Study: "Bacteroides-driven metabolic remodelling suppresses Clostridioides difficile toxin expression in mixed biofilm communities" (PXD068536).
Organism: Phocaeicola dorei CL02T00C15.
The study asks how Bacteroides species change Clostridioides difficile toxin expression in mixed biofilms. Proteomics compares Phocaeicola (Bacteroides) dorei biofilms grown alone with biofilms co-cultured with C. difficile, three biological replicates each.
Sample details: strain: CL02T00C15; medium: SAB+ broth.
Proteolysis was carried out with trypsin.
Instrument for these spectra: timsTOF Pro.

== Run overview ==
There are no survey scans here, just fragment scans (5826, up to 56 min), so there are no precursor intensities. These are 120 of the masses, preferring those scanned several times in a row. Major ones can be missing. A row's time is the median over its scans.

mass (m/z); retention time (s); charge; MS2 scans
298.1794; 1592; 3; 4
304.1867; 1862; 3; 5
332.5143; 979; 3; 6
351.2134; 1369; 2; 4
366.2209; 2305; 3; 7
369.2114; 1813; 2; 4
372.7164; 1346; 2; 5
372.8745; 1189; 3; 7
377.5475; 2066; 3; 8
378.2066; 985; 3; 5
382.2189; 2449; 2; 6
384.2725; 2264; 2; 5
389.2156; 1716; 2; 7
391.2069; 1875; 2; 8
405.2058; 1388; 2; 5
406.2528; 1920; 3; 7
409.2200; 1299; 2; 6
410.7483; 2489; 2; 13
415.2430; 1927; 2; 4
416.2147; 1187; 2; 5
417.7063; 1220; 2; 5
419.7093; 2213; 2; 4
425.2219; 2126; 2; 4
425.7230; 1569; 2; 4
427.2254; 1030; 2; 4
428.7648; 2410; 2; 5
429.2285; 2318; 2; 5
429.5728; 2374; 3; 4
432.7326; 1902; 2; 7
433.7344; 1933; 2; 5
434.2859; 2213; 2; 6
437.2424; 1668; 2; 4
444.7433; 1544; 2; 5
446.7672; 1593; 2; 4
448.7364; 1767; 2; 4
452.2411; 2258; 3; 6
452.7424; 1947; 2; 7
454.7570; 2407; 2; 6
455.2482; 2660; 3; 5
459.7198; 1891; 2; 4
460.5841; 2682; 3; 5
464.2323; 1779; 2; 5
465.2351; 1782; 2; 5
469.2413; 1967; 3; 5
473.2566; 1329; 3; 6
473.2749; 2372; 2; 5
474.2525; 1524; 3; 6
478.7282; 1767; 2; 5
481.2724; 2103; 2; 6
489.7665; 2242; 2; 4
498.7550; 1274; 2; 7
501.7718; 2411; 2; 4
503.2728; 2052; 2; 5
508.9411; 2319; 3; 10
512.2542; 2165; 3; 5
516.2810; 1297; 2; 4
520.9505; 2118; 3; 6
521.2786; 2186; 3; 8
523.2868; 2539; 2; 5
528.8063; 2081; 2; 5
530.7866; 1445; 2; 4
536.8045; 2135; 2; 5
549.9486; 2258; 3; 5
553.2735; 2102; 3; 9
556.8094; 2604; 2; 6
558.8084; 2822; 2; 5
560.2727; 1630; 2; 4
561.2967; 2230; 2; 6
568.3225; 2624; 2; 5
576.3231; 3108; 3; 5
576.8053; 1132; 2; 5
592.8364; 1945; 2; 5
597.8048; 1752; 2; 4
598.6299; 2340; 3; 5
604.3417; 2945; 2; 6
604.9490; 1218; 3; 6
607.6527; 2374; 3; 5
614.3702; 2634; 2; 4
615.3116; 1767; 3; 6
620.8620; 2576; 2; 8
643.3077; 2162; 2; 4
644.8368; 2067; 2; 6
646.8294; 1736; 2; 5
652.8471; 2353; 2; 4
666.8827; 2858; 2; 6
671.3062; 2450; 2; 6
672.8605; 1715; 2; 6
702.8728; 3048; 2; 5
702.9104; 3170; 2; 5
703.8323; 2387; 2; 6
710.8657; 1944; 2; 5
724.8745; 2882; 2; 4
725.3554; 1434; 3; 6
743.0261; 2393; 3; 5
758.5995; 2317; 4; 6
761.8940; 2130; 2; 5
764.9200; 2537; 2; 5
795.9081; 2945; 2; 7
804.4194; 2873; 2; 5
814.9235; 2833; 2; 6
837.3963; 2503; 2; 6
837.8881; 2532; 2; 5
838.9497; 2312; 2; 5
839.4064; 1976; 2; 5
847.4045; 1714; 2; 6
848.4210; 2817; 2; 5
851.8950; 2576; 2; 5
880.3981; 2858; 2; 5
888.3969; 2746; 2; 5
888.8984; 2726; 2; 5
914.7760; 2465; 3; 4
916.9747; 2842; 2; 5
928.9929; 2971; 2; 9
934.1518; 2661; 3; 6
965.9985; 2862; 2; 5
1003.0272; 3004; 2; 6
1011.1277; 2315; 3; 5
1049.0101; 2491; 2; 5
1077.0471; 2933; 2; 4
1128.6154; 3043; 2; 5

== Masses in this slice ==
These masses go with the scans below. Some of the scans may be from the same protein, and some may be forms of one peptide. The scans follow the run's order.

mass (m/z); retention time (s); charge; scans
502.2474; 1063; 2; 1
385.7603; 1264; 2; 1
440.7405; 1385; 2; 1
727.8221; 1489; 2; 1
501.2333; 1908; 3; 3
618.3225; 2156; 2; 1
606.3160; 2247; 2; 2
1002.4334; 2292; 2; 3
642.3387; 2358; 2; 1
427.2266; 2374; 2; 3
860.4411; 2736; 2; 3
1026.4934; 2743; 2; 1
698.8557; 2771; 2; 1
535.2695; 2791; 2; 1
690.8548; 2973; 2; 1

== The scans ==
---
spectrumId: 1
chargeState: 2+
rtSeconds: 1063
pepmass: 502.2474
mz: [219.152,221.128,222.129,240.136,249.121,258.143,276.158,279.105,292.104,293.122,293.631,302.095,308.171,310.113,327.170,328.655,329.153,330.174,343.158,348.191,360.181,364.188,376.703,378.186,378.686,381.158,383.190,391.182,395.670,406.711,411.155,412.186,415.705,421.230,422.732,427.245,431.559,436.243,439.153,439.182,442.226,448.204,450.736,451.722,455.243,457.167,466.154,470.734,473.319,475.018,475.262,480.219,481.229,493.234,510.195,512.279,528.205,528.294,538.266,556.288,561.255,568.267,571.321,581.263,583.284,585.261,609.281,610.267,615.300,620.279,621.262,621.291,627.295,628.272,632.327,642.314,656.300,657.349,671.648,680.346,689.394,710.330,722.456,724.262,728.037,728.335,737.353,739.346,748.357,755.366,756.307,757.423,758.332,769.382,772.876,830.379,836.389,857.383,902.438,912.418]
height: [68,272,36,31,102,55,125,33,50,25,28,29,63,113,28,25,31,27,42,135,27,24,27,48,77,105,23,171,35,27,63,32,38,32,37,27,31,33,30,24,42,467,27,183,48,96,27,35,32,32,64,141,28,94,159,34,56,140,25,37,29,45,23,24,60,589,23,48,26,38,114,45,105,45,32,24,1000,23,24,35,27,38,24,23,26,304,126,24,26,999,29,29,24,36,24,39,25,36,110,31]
Hits: {"TFVAHGDEK": "confident, 99%"}
Fragment ions:
- 656.300: y6
- 755.366: y7
- 585.261: y5
- 448.204: y4
- 728.335: b7
- 221.128: a2
- 451.722: y8++
- 391.182: y3
- 528.294: a5
- 348.191: b3
- 737.353: y7-H2O
- 276.158: y2
- 310.113: int. HGD
- 902.438: y8
- 249.121: b2
- 493.234: p-H2O++
- 308.171: int. VAH
- 258.143: y2-H2O
- 378.186: y7++
- 455.243: int. FVAH
- 710.330: b7-H2O
- 556.288: b5
- 222.129: a2 M+1
- 857.383: b8
- 328.655: y6++

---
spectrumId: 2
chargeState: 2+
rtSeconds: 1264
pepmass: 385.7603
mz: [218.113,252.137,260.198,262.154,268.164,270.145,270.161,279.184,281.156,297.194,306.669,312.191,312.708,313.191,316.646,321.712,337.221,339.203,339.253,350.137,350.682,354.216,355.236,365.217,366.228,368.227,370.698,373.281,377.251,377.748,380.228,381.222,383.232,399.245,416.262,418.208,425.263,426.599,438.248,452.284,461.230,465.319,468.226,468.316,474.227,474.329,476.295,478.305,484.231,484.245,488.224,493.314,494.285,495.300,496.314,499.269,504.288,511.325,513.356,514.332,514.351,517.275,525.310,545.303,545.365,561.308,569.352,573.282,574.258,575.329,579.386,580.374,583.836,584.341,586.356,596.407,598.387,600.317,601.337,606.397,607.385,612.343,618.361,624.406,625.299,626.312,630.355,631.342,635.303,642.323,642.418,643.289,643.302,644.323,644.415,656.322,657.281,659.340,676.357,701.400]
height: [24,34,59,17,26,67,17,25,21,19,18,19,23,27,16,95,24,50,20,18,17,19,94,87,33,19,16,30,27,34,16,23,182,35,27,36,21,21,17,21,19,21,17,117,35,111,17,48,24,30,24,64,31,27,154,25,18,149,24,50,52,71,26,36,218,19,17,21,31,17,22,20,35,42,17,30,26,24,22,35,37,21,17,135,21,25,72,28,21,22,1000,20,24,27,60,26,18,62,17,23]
Hits: {"KPATLLK": "confident, 99%"}
Fragment ions:
- 642.418: y6
- 545.365: y5
- 383.232: int. PATL
- 496.314: int. PATLL
- 511.325: b5
- 624.406: b6
- 474.329: y4
- 321.712: y6++
- 270.145: int. PAT
- 493.314: b5-H2O
- 260.198: y2
- 607.385: b6-NH3
- 606.397: b6-H2O
- 373.281: y3
- 377.251: p-NH3++
- 279.184: b3-H2O
- 312.708: b6++
- 297.194: b3
- 380.228: b4-H2O

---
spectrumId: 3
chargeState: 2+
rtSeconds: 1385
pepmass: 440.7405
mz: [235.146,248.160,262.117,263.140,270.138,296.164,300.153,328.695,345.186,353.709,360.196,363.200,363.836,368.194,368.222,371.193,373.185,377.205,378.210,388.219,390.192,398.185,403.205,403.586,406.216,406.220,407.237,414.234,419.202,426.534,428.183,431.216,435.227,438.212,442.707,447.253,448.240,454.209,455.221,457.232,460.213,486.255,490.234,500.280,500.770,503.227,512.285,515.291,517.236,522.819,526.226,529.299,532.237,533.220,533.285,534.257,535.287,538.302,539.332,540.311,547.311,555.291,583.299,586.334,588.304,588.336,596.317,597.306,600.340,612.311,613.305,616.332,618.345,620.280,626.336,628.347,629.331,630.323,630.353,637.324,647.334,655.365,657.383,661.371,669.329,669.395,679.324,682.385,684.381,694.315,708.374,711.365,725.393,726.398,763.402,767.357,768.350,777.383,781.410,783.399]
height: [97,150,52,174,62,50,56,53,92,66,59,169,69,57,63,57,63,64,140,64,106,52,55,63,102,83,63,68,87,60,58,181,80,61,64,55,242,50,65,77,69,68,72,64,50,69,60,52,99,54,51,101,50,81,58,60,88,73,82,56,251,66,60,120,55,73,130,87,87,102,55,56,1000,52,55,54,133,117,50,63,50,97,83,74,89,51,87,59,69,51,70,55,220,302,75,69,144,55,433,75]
Hits: {"VYAVAETK": "confident, 99%"}
Fragment ions:
- 618.345: y6
- 781.410: y7
- 547.311: y5
- 448.240: y4
- 431.216: y4-NH3
- 263.140: b2
- 248.160: y2
- 529.299: y5-H2O
- 235.146: a2
- 600.340: y6-H2O
- 763.402: y7-H2O
- 377.205: y3
- 371.193: int. AVAE
- 300.153: int. VAE

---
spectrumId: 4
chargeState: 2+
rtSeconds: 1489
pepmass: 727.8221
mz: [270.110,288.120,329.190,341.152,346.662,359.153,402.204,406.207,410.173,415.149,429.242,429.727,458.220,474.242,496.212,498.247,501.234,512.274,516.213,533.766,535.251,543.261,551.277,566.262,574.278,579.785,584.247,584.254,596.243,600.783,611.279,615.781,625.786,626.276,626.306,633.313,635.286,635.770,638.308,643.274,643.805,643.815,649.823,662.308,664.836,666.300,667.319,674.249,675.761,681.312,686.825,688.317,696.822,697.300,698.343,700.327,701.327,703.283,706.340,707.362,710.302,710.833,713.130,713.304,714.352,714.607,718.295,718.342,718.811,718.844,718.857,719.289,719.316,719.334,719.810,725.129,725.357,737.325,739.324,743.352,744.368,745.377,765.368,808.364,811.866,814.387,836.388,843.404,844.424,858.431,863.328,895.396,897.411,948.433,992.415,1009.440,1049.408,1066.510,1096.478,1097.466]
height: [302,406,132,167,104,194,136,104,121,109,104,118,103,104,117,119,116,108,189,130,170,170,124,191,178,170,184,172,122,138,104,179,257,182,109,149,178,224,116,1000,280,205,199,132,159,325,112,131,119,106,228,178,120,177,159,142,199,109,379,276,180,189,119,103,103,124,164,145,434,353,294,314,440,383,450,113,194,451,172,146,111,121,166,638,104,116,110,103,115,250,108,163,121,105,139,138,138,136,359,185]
Hits: {"GETASNSAAMEQMK": "confident, 99%"}
Fragment ions:
- 808.364: y7
- 737.325: y6
- 719.316: y6-H2O
- 718.811: p-H2O++
- 288.120: b3
- 1096.478: y10
- 666.300: y5
- 719.289: p-NH3++
- 270.110: b3-H2O
- 625.786: y12-H2O++
- 359.153: b4
- 626.276: y12-NH3++
- 584.254: y11++
- 535.251: y4
- 718.295: b8
- 895.396: y8
- 992.415: y9-NH3
- 1009.440: y9
- 1049.408: b11
- 496.212: y9-H2O++
- 406.207: y3

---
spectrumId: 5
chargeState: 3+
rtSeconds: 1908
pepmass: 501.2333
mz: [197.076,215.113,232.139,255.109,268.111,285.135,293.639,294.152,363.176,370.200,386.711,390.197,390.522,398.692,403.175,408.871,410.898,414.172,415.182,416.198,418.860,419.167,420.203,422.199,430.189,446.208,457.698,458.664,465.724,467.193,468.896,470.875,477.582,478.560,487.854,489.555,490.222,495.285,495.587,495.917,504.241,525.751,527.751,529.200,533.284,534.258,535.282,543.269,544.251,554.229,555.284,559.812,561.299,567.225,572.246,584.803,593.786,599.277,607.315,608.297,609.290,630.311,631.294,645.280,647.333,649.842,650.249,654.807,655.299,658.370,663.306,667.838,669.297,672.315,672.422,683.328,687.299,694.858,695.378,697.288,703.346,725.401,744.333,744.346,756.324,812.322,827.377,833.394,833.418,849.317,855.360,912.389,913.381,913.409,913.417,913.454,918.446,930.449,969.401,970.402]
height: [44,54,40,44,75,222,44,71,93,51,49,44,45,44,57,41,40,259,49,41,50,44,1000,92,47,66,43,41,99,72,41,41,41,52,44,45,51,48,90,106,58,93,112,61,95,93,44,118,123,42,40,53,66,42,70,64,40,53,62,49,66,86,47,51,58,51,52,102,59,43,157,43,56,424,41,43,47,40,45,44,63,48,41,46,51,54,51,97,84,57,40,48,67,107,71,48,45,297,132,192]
Hits: {"GTEFHPGENIGMGR": "confident, 99%"}
Fragment ions:
- 420.203: y4
- 672.315: y12++
- 930.449: y9
- 663.306: y12-H2O++
- 969.401: b9
- 544.251: a5
- 465.724: y9++
- 833.394: y8
- 533.284: y5
- 525.751: y10-NH3++
- 534.258: y10++
- 363.176: y3
- 630.311: y6-NH3
- 913.417: y9-NH3
- 572.246: b5
- 647.333: y6
- 403.175: y4-NH3
- 669.297: b6
- 215.113: y2-NH3
- 599.277: y11-NH3++
- 554.229: b5-H2O
- 416.198: int. NIGM
- 232.139: y2
- 855.360: b8

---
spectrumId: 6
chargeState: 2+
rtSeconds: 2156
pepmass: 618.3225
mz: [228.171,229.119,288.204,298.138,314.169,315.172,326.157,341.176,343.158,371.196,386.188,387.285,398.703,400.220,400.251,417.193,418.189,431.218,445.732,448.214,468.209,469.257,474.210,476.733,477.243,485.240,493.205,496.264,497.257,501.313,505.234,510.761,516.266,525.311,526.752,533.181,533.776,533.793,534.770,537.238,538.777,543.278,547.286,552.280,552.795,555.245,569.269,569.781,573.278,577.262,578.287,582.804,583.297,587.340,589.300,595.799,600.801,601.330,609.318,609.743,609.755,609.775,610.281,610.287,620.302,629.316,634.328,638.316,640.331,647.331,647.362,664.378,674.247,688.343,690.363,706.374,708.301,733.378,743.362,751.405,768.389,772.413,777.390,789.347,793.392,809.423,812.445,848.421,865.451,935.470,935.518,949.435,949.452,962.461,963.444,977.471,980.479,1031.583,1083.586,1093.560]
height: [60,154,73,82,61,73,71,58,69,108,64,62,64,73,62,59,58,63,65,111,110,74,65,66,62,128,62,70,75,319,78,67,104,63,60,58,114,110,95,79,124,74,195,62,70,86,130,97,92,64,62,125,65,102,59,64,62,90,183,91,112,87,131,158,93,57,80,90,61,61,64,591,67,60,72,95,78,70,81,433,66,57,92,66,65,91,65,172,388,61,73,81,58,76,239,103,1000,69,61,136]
Hits: {"AAIDNSYNVLR": "confident, 99%"}
Fragment ions:
- 980.479: y8
- 664.378: y5
- 751.405: y6
- 865.451: y7
- 501.313: y4
- 963.444: y8-NH3
- 547.286: y9++
- 609.318: p-H2O++
- 848.421: y7-NH3
- 229.119: int. ID
- 1093.560: y9
- 485.240: b5
- 582.804: y10++
- 538.777: y9-NH3++
- 468.209: b5-NH3
- 371.196: b4
- 555.245: b6-NH3
- 962.461: y8-H2O
- 288.204: y2
- 343.158: int. IDN
- 228.171: a3

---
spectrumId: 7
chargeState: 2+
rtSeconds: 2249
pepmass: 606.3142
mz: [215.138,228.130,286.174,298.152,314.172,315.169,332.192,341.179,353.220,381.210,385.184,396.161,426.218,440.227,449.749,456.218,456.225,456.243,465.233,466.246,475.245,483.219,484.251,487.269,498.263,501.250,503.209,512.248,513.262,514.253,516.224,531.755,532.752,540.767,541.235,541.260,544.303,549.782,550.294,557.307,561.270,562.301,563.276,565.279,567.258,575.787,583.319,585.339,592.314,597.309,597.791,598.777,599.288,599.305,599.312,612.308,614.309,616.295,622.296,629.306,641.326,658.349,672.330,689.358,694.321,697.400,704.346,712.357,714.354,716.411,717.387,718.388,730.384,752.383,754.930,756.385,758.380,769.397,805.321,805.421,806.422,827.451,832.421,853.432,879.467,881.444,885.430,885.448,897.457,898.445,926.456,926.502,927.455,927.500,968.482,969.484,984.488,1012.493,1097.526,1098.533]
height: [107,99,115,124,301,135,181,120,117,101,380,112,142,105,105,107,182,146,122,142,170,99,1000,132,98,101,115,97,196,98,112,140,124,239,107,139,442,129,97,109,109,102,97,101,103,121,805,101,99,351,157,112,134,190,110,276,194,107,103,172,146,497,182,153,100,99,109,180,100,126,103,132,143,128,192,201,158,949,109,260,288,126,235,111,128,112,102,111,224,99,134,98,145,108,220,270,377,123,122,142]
Hits: {"LEYFNPGGSVK with an M+1 precursor": "probable, 90%"}
Fragment ions:
- 658.349: y7
- 544.303: y6
- 806.422: y8 M+1
- 969.484: y9 M+1
- 805.421: y8
- 968.482: y9
- 641.326: y7-NH3
- 1098.533: y10 M+1
- 1097.526: y10
- 215.138: a2

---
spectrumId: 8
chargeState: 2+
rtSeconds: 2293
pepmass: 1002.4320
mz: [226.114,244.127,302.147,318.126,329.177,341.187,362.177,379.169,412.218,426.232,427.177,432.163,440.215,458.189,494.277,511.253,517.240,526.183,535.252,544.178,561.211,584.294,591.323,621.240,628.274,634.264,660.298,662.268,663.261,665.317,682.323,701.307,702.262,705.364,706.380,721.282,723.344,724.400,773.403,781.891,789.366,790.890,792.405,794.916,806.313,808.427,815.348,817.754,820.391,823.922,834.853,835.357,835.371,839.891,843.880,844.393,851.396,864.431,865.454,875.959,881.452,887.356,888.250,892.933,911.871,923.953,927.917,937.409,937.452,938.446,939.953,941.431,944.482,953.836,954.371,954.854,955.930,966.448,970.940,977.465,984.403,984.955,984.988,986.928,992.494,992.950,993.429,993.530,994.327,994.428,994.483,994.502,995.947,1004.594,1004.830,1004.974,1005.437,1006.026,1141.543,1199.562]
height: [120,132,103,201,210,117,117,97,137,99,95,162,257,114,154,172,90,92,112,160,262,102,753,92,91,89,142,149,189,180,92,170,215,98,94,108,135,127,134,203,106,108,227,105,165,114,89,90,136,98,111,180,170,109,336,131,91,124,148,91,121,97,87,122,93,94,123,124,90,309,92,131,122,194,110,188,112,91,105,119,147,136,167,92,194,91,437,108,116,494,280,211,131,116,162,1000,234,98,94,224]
Hits: {"MWNETGSGYDASNPYVGR": "confident, 99%"}
Fragment ions:
- 591.323: y5
- 993.429: p-H2O++
- 843.880: y16++
- 561.211: b4
- 792.405: y7
- 702.262: b6-NH3
- 318.126: b2
- 835.357: y16-NH3++
- 806.313: b7
- 432.163: b3
- 544.178: b4-NH3
- 494.277: y4
- 662.268: b5
- 927.917: y17-H2O++
- 834.853: y16-H2O++
- 705.364: y6
- 1141.543: y10
- 634.264: a5

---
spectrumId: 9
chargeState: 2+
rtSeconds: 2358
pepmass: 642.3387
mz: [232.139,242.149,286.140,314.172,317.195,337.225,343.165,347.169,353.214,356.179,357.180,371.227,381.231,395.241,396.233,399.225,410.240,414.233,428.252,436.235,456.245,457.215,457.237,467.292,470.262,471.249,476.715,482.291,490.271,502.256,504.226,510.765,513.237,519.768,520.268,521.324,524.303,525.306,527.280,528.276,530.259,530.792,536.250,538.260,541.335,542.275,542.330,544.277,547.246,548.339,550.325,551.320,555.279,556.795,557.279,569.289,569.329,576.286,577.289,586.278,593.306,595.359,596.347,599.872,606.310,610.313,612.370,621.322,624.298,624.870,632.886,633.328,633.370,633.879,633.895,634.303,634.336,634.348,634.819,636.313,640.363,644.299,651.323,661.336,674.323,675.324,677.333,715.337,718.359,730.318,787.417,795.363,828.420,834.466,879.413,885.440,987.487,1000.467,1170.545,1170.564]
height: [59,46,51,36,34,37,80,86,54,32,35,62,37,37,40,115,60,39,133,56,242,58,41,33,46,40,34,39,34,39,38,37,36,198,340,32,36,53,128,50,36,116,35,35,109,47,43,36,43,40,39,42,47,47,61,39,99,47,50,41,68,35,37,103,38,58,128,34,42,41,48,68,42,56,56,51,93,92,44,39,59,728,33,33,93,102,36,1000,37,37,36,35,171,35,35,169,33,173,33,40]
Hits: {"LGLDGIAPAEN[Deamidated]GR": "confident, 98%"}
Fragment ions:
- 715.337: y7
- 644.299: y6
- 456.245: b5
- 1000.467: y10
- 828.420: y8
- 885.440: y9
- 428.252: a5
- 612.370: a7
- 399.225: b4
- 541.335: a6
- 569.329: b6
- 347.169: y3
- 633.328: p-H2O++
- 371.227: a4
- 557.279: y11++
- 232.139: y2
- 640.363: b7
- 286.140: int. GLD
- 242.149: int. GIA
- 547.246: y5
- 551.320: b6-H2O
- 1170.564: y12

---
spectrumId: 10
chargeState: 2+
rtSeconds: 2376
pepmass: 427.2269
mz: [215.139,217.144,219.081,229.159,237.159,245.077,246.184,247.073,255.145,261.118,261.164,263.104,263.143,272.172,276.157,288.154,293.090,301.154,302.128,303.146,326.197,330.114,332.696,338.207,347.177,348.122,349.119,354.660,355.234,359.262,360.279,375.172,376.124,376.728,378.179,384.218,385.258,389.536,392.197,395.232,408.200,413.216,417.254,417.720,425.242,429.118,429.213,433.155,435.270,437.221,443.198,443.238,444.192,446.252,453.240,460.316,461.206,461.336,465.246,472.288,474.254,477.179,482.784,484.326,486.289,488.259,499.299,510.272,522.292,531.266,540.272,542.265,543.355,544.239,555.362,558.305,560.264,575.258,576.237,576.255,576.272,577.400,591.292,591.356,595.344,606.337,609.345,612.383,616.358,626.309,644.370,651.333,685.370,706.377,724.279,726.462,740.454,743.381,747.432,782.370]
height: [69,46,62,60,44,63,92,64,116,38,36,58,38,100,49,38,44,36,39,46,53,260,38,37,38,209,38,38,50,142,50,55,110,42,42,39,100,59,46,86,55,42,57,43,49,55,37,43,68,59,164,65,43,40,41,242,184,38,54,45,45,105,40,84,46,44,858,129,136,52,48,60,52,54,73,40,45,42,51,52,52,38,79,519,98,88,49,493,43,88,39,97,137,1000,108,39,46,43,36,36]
Hits: {"FDMTIVK": "confident, 98%"}
Fragment ions:
- 706.377: y6
- 591.356: y5
- 330.114: int. DMT-H2O
- 460.316: y4
- 348.122: int. DMT
- 461.206: int. DMTI
- 359.262: y3
- 477.179: b4-H2O
- 246.184: y2
- 263.104: b2

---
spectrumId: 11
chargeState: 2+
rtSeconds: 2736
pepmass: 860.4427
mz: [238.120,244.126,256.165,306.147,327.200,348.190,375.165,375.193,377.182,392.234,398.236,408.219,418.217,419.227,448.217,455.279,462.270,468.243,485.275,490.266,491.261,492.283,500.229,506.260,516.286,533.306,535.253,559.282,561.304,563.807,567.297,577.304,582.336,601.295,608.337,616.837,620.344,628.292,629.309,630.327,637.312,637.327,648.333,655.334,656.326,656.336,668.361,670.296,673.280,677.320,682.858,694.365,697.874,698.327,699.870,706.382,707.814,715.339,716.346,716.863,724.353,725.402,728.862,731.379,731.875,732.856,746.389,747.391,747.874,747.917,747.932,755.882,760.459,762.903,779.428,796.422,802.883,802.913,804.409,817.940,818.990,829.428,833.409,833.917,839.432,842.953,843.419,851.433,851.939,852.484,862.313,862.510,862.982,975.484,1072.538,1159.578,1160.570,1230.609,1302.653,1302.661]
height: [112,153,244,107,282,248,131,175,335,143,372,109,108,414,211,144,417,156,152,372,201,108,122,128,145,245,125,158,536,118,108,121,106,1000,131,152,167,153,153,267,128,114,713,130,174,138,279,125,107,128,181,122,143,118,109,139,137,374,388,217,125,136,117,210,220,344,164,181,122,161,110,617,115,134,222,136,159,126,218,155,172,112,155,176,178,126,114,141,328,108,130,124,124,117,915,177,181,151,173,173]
Hits: {"AALYAASPLFNPENNK": "confident, 99%"}
Fragment ions:
- 601.295: y5
- 1072.538: y9
- 648.333: b7
- 561.304: b6
- 462.270: a5
- 419.227: b4
- 715.339: y6
- 490.266: b5
- 732.856: y13++
- 851.939: p-NH3++
- 630.327: b7-H2O
- 348.190: int. ALY
- 533.306: a6
- 256.165: b3
- 1159.578: y10
- 375.193: y3
- 244.126: y2-NH3
- 1230.609: y11
- 851.433: p-H2O++
- 724.353: y13-NH3++
- 975.484: y8
- 306.147: int. YAA

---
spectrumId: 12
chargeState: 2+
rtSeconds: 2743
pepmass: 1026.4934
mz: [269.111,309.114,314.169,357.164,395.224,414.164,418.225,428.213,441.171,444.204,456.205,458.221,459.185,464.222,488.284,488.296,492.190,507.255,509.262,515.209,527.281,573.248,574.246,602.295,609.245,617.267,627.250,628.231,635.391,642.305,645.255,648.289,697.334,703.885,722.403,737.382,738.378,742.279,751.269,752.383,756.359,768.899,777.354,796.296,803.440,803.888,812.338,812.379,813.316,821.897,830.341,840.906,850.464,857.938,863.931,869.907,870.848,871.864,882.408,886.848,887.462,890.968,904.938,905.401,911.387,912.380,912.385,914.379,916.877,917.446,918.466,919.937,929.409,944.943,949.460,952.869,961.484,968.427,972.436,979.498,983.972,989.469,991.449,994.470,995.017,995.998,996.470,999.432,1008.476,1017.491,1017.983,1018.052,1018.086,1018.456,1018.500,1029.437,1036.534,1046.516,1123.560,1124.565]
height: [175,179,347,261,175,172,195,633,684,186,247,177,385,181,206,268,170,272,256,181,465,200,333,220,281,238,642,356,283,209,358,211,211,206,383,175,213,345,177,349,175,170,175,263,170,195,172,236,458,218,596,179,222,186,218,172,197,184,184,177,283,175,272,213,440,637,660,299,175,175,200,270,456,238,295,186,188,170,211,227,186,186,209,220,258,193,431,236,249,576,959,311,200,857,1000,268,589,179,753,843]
Hits: {"ENNTWNAVSGEQSFELVK": "confident, 99%"}
Fragment ions:
- 1018.500: y9-H2O
- 1017.983: p-NH3++
- 1124.565: y10 M+1
- 1123.560: y10
- 441.171: b4-H2O
- 912.385: b8-NH3
- 627.250: b5-H2O
- 830.341: b7
- 1036.534: y9
- 1017.491: p-H2O++
- 813.316: b7-NH3
- 929.409: b8
- 911.387: b8-H2O
- 459.185: b4
- 722.403: y6
- 645.255: b5
- 628.231: b5-NH3
- 742.279: b6-NH3
- 904.938: y16++
- 617.267: a5
- 999.432: b9-NH3
- 979.498: y8
- 850.464: y7
- 961.484: y8-H2O
- 812.338: b7-H2O

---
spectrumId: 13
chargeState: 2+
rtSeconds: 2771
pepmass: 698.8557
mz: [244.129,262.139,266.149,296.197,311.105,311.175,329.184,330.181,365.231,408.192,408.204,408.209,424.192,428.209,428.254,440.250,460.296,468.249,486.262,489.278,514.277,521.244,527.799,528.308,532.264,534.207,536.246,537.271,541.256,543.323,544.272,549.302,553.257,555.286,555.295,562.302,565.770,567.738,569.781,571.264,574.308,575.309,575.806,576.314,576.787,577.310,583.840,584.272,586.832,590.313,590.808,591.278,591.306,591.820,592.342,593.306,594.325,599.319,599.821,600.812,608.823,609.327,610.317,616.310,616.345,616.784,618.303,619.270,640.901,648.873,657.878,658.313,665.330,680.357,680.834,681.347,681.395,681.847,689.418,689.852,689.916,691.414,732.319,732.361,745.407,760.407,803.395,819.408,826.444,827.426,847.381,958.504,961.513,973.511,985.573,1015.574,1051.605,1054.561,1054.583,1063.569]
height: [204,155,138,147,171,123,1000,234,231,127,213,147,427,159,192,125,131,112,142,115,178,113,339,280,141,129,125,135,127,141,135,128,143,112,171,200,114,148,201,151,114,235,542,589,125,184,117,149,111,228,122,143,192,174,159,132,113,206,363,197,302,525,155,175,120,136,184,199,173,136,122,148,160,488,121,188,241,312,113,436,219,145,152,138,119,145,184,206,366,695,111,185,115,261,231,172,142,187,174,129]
Hits: {"M[Oxidation]YLFPIPQSER": "probable, 90%"}
Fragment ions:
- 689.852: p-H2O++
- 424.192: b3
- 826.444: y7
- 973.511: y8
- 616.310: y5
- 311.105: b2
- 571.264: b4
- 553.257: b4-H2O

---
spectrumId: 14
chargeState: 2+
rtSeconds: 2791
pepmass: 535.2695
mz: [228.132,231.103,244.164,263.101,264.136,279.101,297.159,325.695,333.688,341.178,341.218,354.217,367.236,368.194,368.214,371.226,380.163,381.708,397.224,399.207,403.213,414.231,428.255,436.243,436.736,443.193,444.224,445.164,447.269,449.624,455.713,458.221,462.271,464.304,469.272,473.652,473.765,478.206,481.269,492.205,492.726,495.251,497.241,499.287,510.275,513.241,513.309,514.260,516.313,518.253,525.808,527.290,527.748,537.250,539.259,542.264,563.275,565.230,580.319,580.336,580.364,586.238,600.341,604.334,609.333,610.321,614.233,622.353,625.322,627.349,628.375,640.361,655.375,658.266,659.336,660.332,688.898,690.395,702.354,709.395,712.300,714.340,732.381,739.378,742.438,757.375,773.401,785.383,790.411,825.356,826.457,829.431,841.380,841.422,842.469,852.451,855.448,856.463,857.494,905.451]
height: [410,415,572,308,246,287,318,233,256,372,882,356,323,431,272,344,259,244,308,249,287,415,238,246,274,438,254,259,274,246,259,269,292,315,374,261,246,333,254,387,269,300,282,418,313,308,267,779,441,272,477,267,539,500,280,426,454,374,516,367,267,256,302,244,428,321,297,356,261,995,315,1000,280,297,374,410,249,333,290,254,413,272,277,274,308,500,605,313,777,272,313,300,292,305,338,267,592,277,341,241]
Hits: {"INLSAQYNF": "confident, 99%"}
Fragment ions:
- 627.349: b6
- 341.218: b3
- 790.411: b7
- 443.193: y3
- 609.333: b6-H2O
- 499.287: b5
- 712.300: y6-NH3
- 228.132: b2
- 610.321: b6-NH3
- 263.101: y2-NH3
- 481.269: b5-H2O
- 428.255: b4

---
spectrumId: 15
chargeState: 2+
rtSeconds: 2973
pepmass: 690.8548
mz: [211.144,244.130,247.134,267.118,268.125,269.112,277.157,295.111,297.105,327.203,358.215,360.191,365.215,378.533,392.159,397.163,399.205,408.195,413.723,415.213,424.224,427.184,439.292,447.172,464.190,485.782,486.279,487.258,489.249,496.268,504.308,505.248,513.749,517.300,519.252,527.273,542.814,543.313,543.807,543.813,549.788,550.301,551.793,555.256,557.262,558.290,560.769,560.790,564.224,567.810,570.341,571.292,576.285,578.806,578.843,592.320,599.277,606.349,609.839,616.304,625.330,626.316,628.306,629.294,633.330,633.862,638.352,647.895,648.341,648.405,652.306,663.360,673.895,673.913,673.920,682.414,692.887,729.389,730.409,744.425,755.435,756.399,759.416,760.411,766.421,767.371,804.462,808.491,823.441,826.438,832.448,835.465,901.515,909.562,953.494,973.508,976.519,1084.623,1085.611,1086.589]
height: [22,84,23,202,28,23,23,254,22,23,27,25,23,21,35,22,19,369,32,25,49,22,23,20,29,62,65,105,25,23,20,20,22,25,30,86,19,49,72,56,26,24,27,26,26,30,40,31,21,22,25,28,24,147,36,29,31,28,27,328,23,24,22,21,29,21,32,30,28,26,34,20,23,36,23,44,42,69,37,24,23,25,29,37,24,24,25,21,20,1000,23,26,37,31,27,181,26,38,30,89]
Against scan 13, this peptide measures about 16.00 Da lighter. The peaks in common include scan 13's y5, y7 and y8. Moved by the same mass: that scan's b2 to 295.111, b3 to 408.195, b4 to 555.256.
Hits: {"MYLFPIPQSER": "confident, 99%"}
Fragment ions:
- 826.438: y7
- 408.195: b3
- 616.304: y5
- 295.111: b2
- 267.118: a2
- 973.508: y8
- 487.258: y8++
- 1086.589: y9
- 543.807: y9++
- 729.389: y6
- 424.224: int. YLF
- 652.306: b5
- 413.723: y7++
- 599.277: y5-NH3
- 519.252: y4
- 358.215: int. LFP
- 555.256: b4
- 277.157: int. YL
- 625.330: y10++
- 211.144: int. PI

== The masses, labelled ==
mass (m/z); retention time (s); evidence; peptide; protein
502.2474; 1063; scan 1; TFVAHGDEK; Beta sliding clamp (A0AA37KHK1)
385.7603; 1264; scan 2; KPATLLK; Beta sliding clamp (A0AA37KHK1)
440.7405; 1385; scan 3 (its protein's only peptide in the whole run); VYAVAETK; DJ-1/PfpI family protein (A0AAE4LVW4) (rests on one peptide)
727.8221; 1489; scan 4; GETASNSAAMEQMK; secF
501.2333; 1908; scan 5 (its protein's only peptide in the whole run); GTEFHPGENIGMGR; rpmA (rests on one peptide)
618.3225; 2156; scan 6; AAIDNSYNVLR; secF
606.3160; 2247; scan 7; LEYFNPGGSVK with an M+1 precursor; cysK
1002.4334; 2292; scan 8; MWNETGSGYDASNPYVGR; RagB/SusD family nutrient uptake outer membrane protein (A0A0K2HQI7)
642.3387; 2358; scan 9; LGLDGIAPAEN[Deamidated]GR; RagB/SusD family nutrient uptake outer membrane protein (A0A0K2HQI7)
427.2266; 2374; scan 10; FDMTIVK; RagB/SusD family nutrient uptake outer membrane protein (A0A0K2HQI7)
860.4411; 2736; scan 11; AALYAASPLFNPENNK; RagB/SusD family nutrient uptake outer membrane protein (A0A0K2HQI7)
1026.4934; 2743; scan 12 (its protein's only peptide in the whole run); ENNTWNAVSGEQSFELVK; DUF3332 domain-containing protein (A0AAX2R0T3) (rests on one peptide)
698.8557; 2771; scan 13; M[Oxidation]YLFPIPQSER; RagB/SusD family nutrient uptake outer membrane protein (A0A0K2HQI7)
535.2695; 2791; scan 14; INLSAQYNF; Porin (A0A412ZID8)
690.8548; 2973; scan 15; MYLFPIPQSER; RagB/SusD family nutrient uptake outer membrane protein (A0A0K2HQI7)

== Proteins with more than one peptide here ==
- Scans 1 and 2: 2 peptides of Beta sliding clamp (CE91St7_32870, A0AA37KHK1). These scans cover residues 150-158 and 166-172 of its 340 residues.
- Scans 4 and 6: 2 peptides of Multifunctional fusion protein (secF, A0A5C6K2E9). These scans cover residues 170-180 and 289-302 of its 995 residues.
- Scans 8, 9, 10, 11, 13 and 15: 5 peptides of RagB/SusD family nutrient uptake outer membrane protein (DWW04_15445, A0A0K2HQI7). These scans cover residues 207-219, 232-247, 335-352, 356-362 and 543-553 of its 565 residues.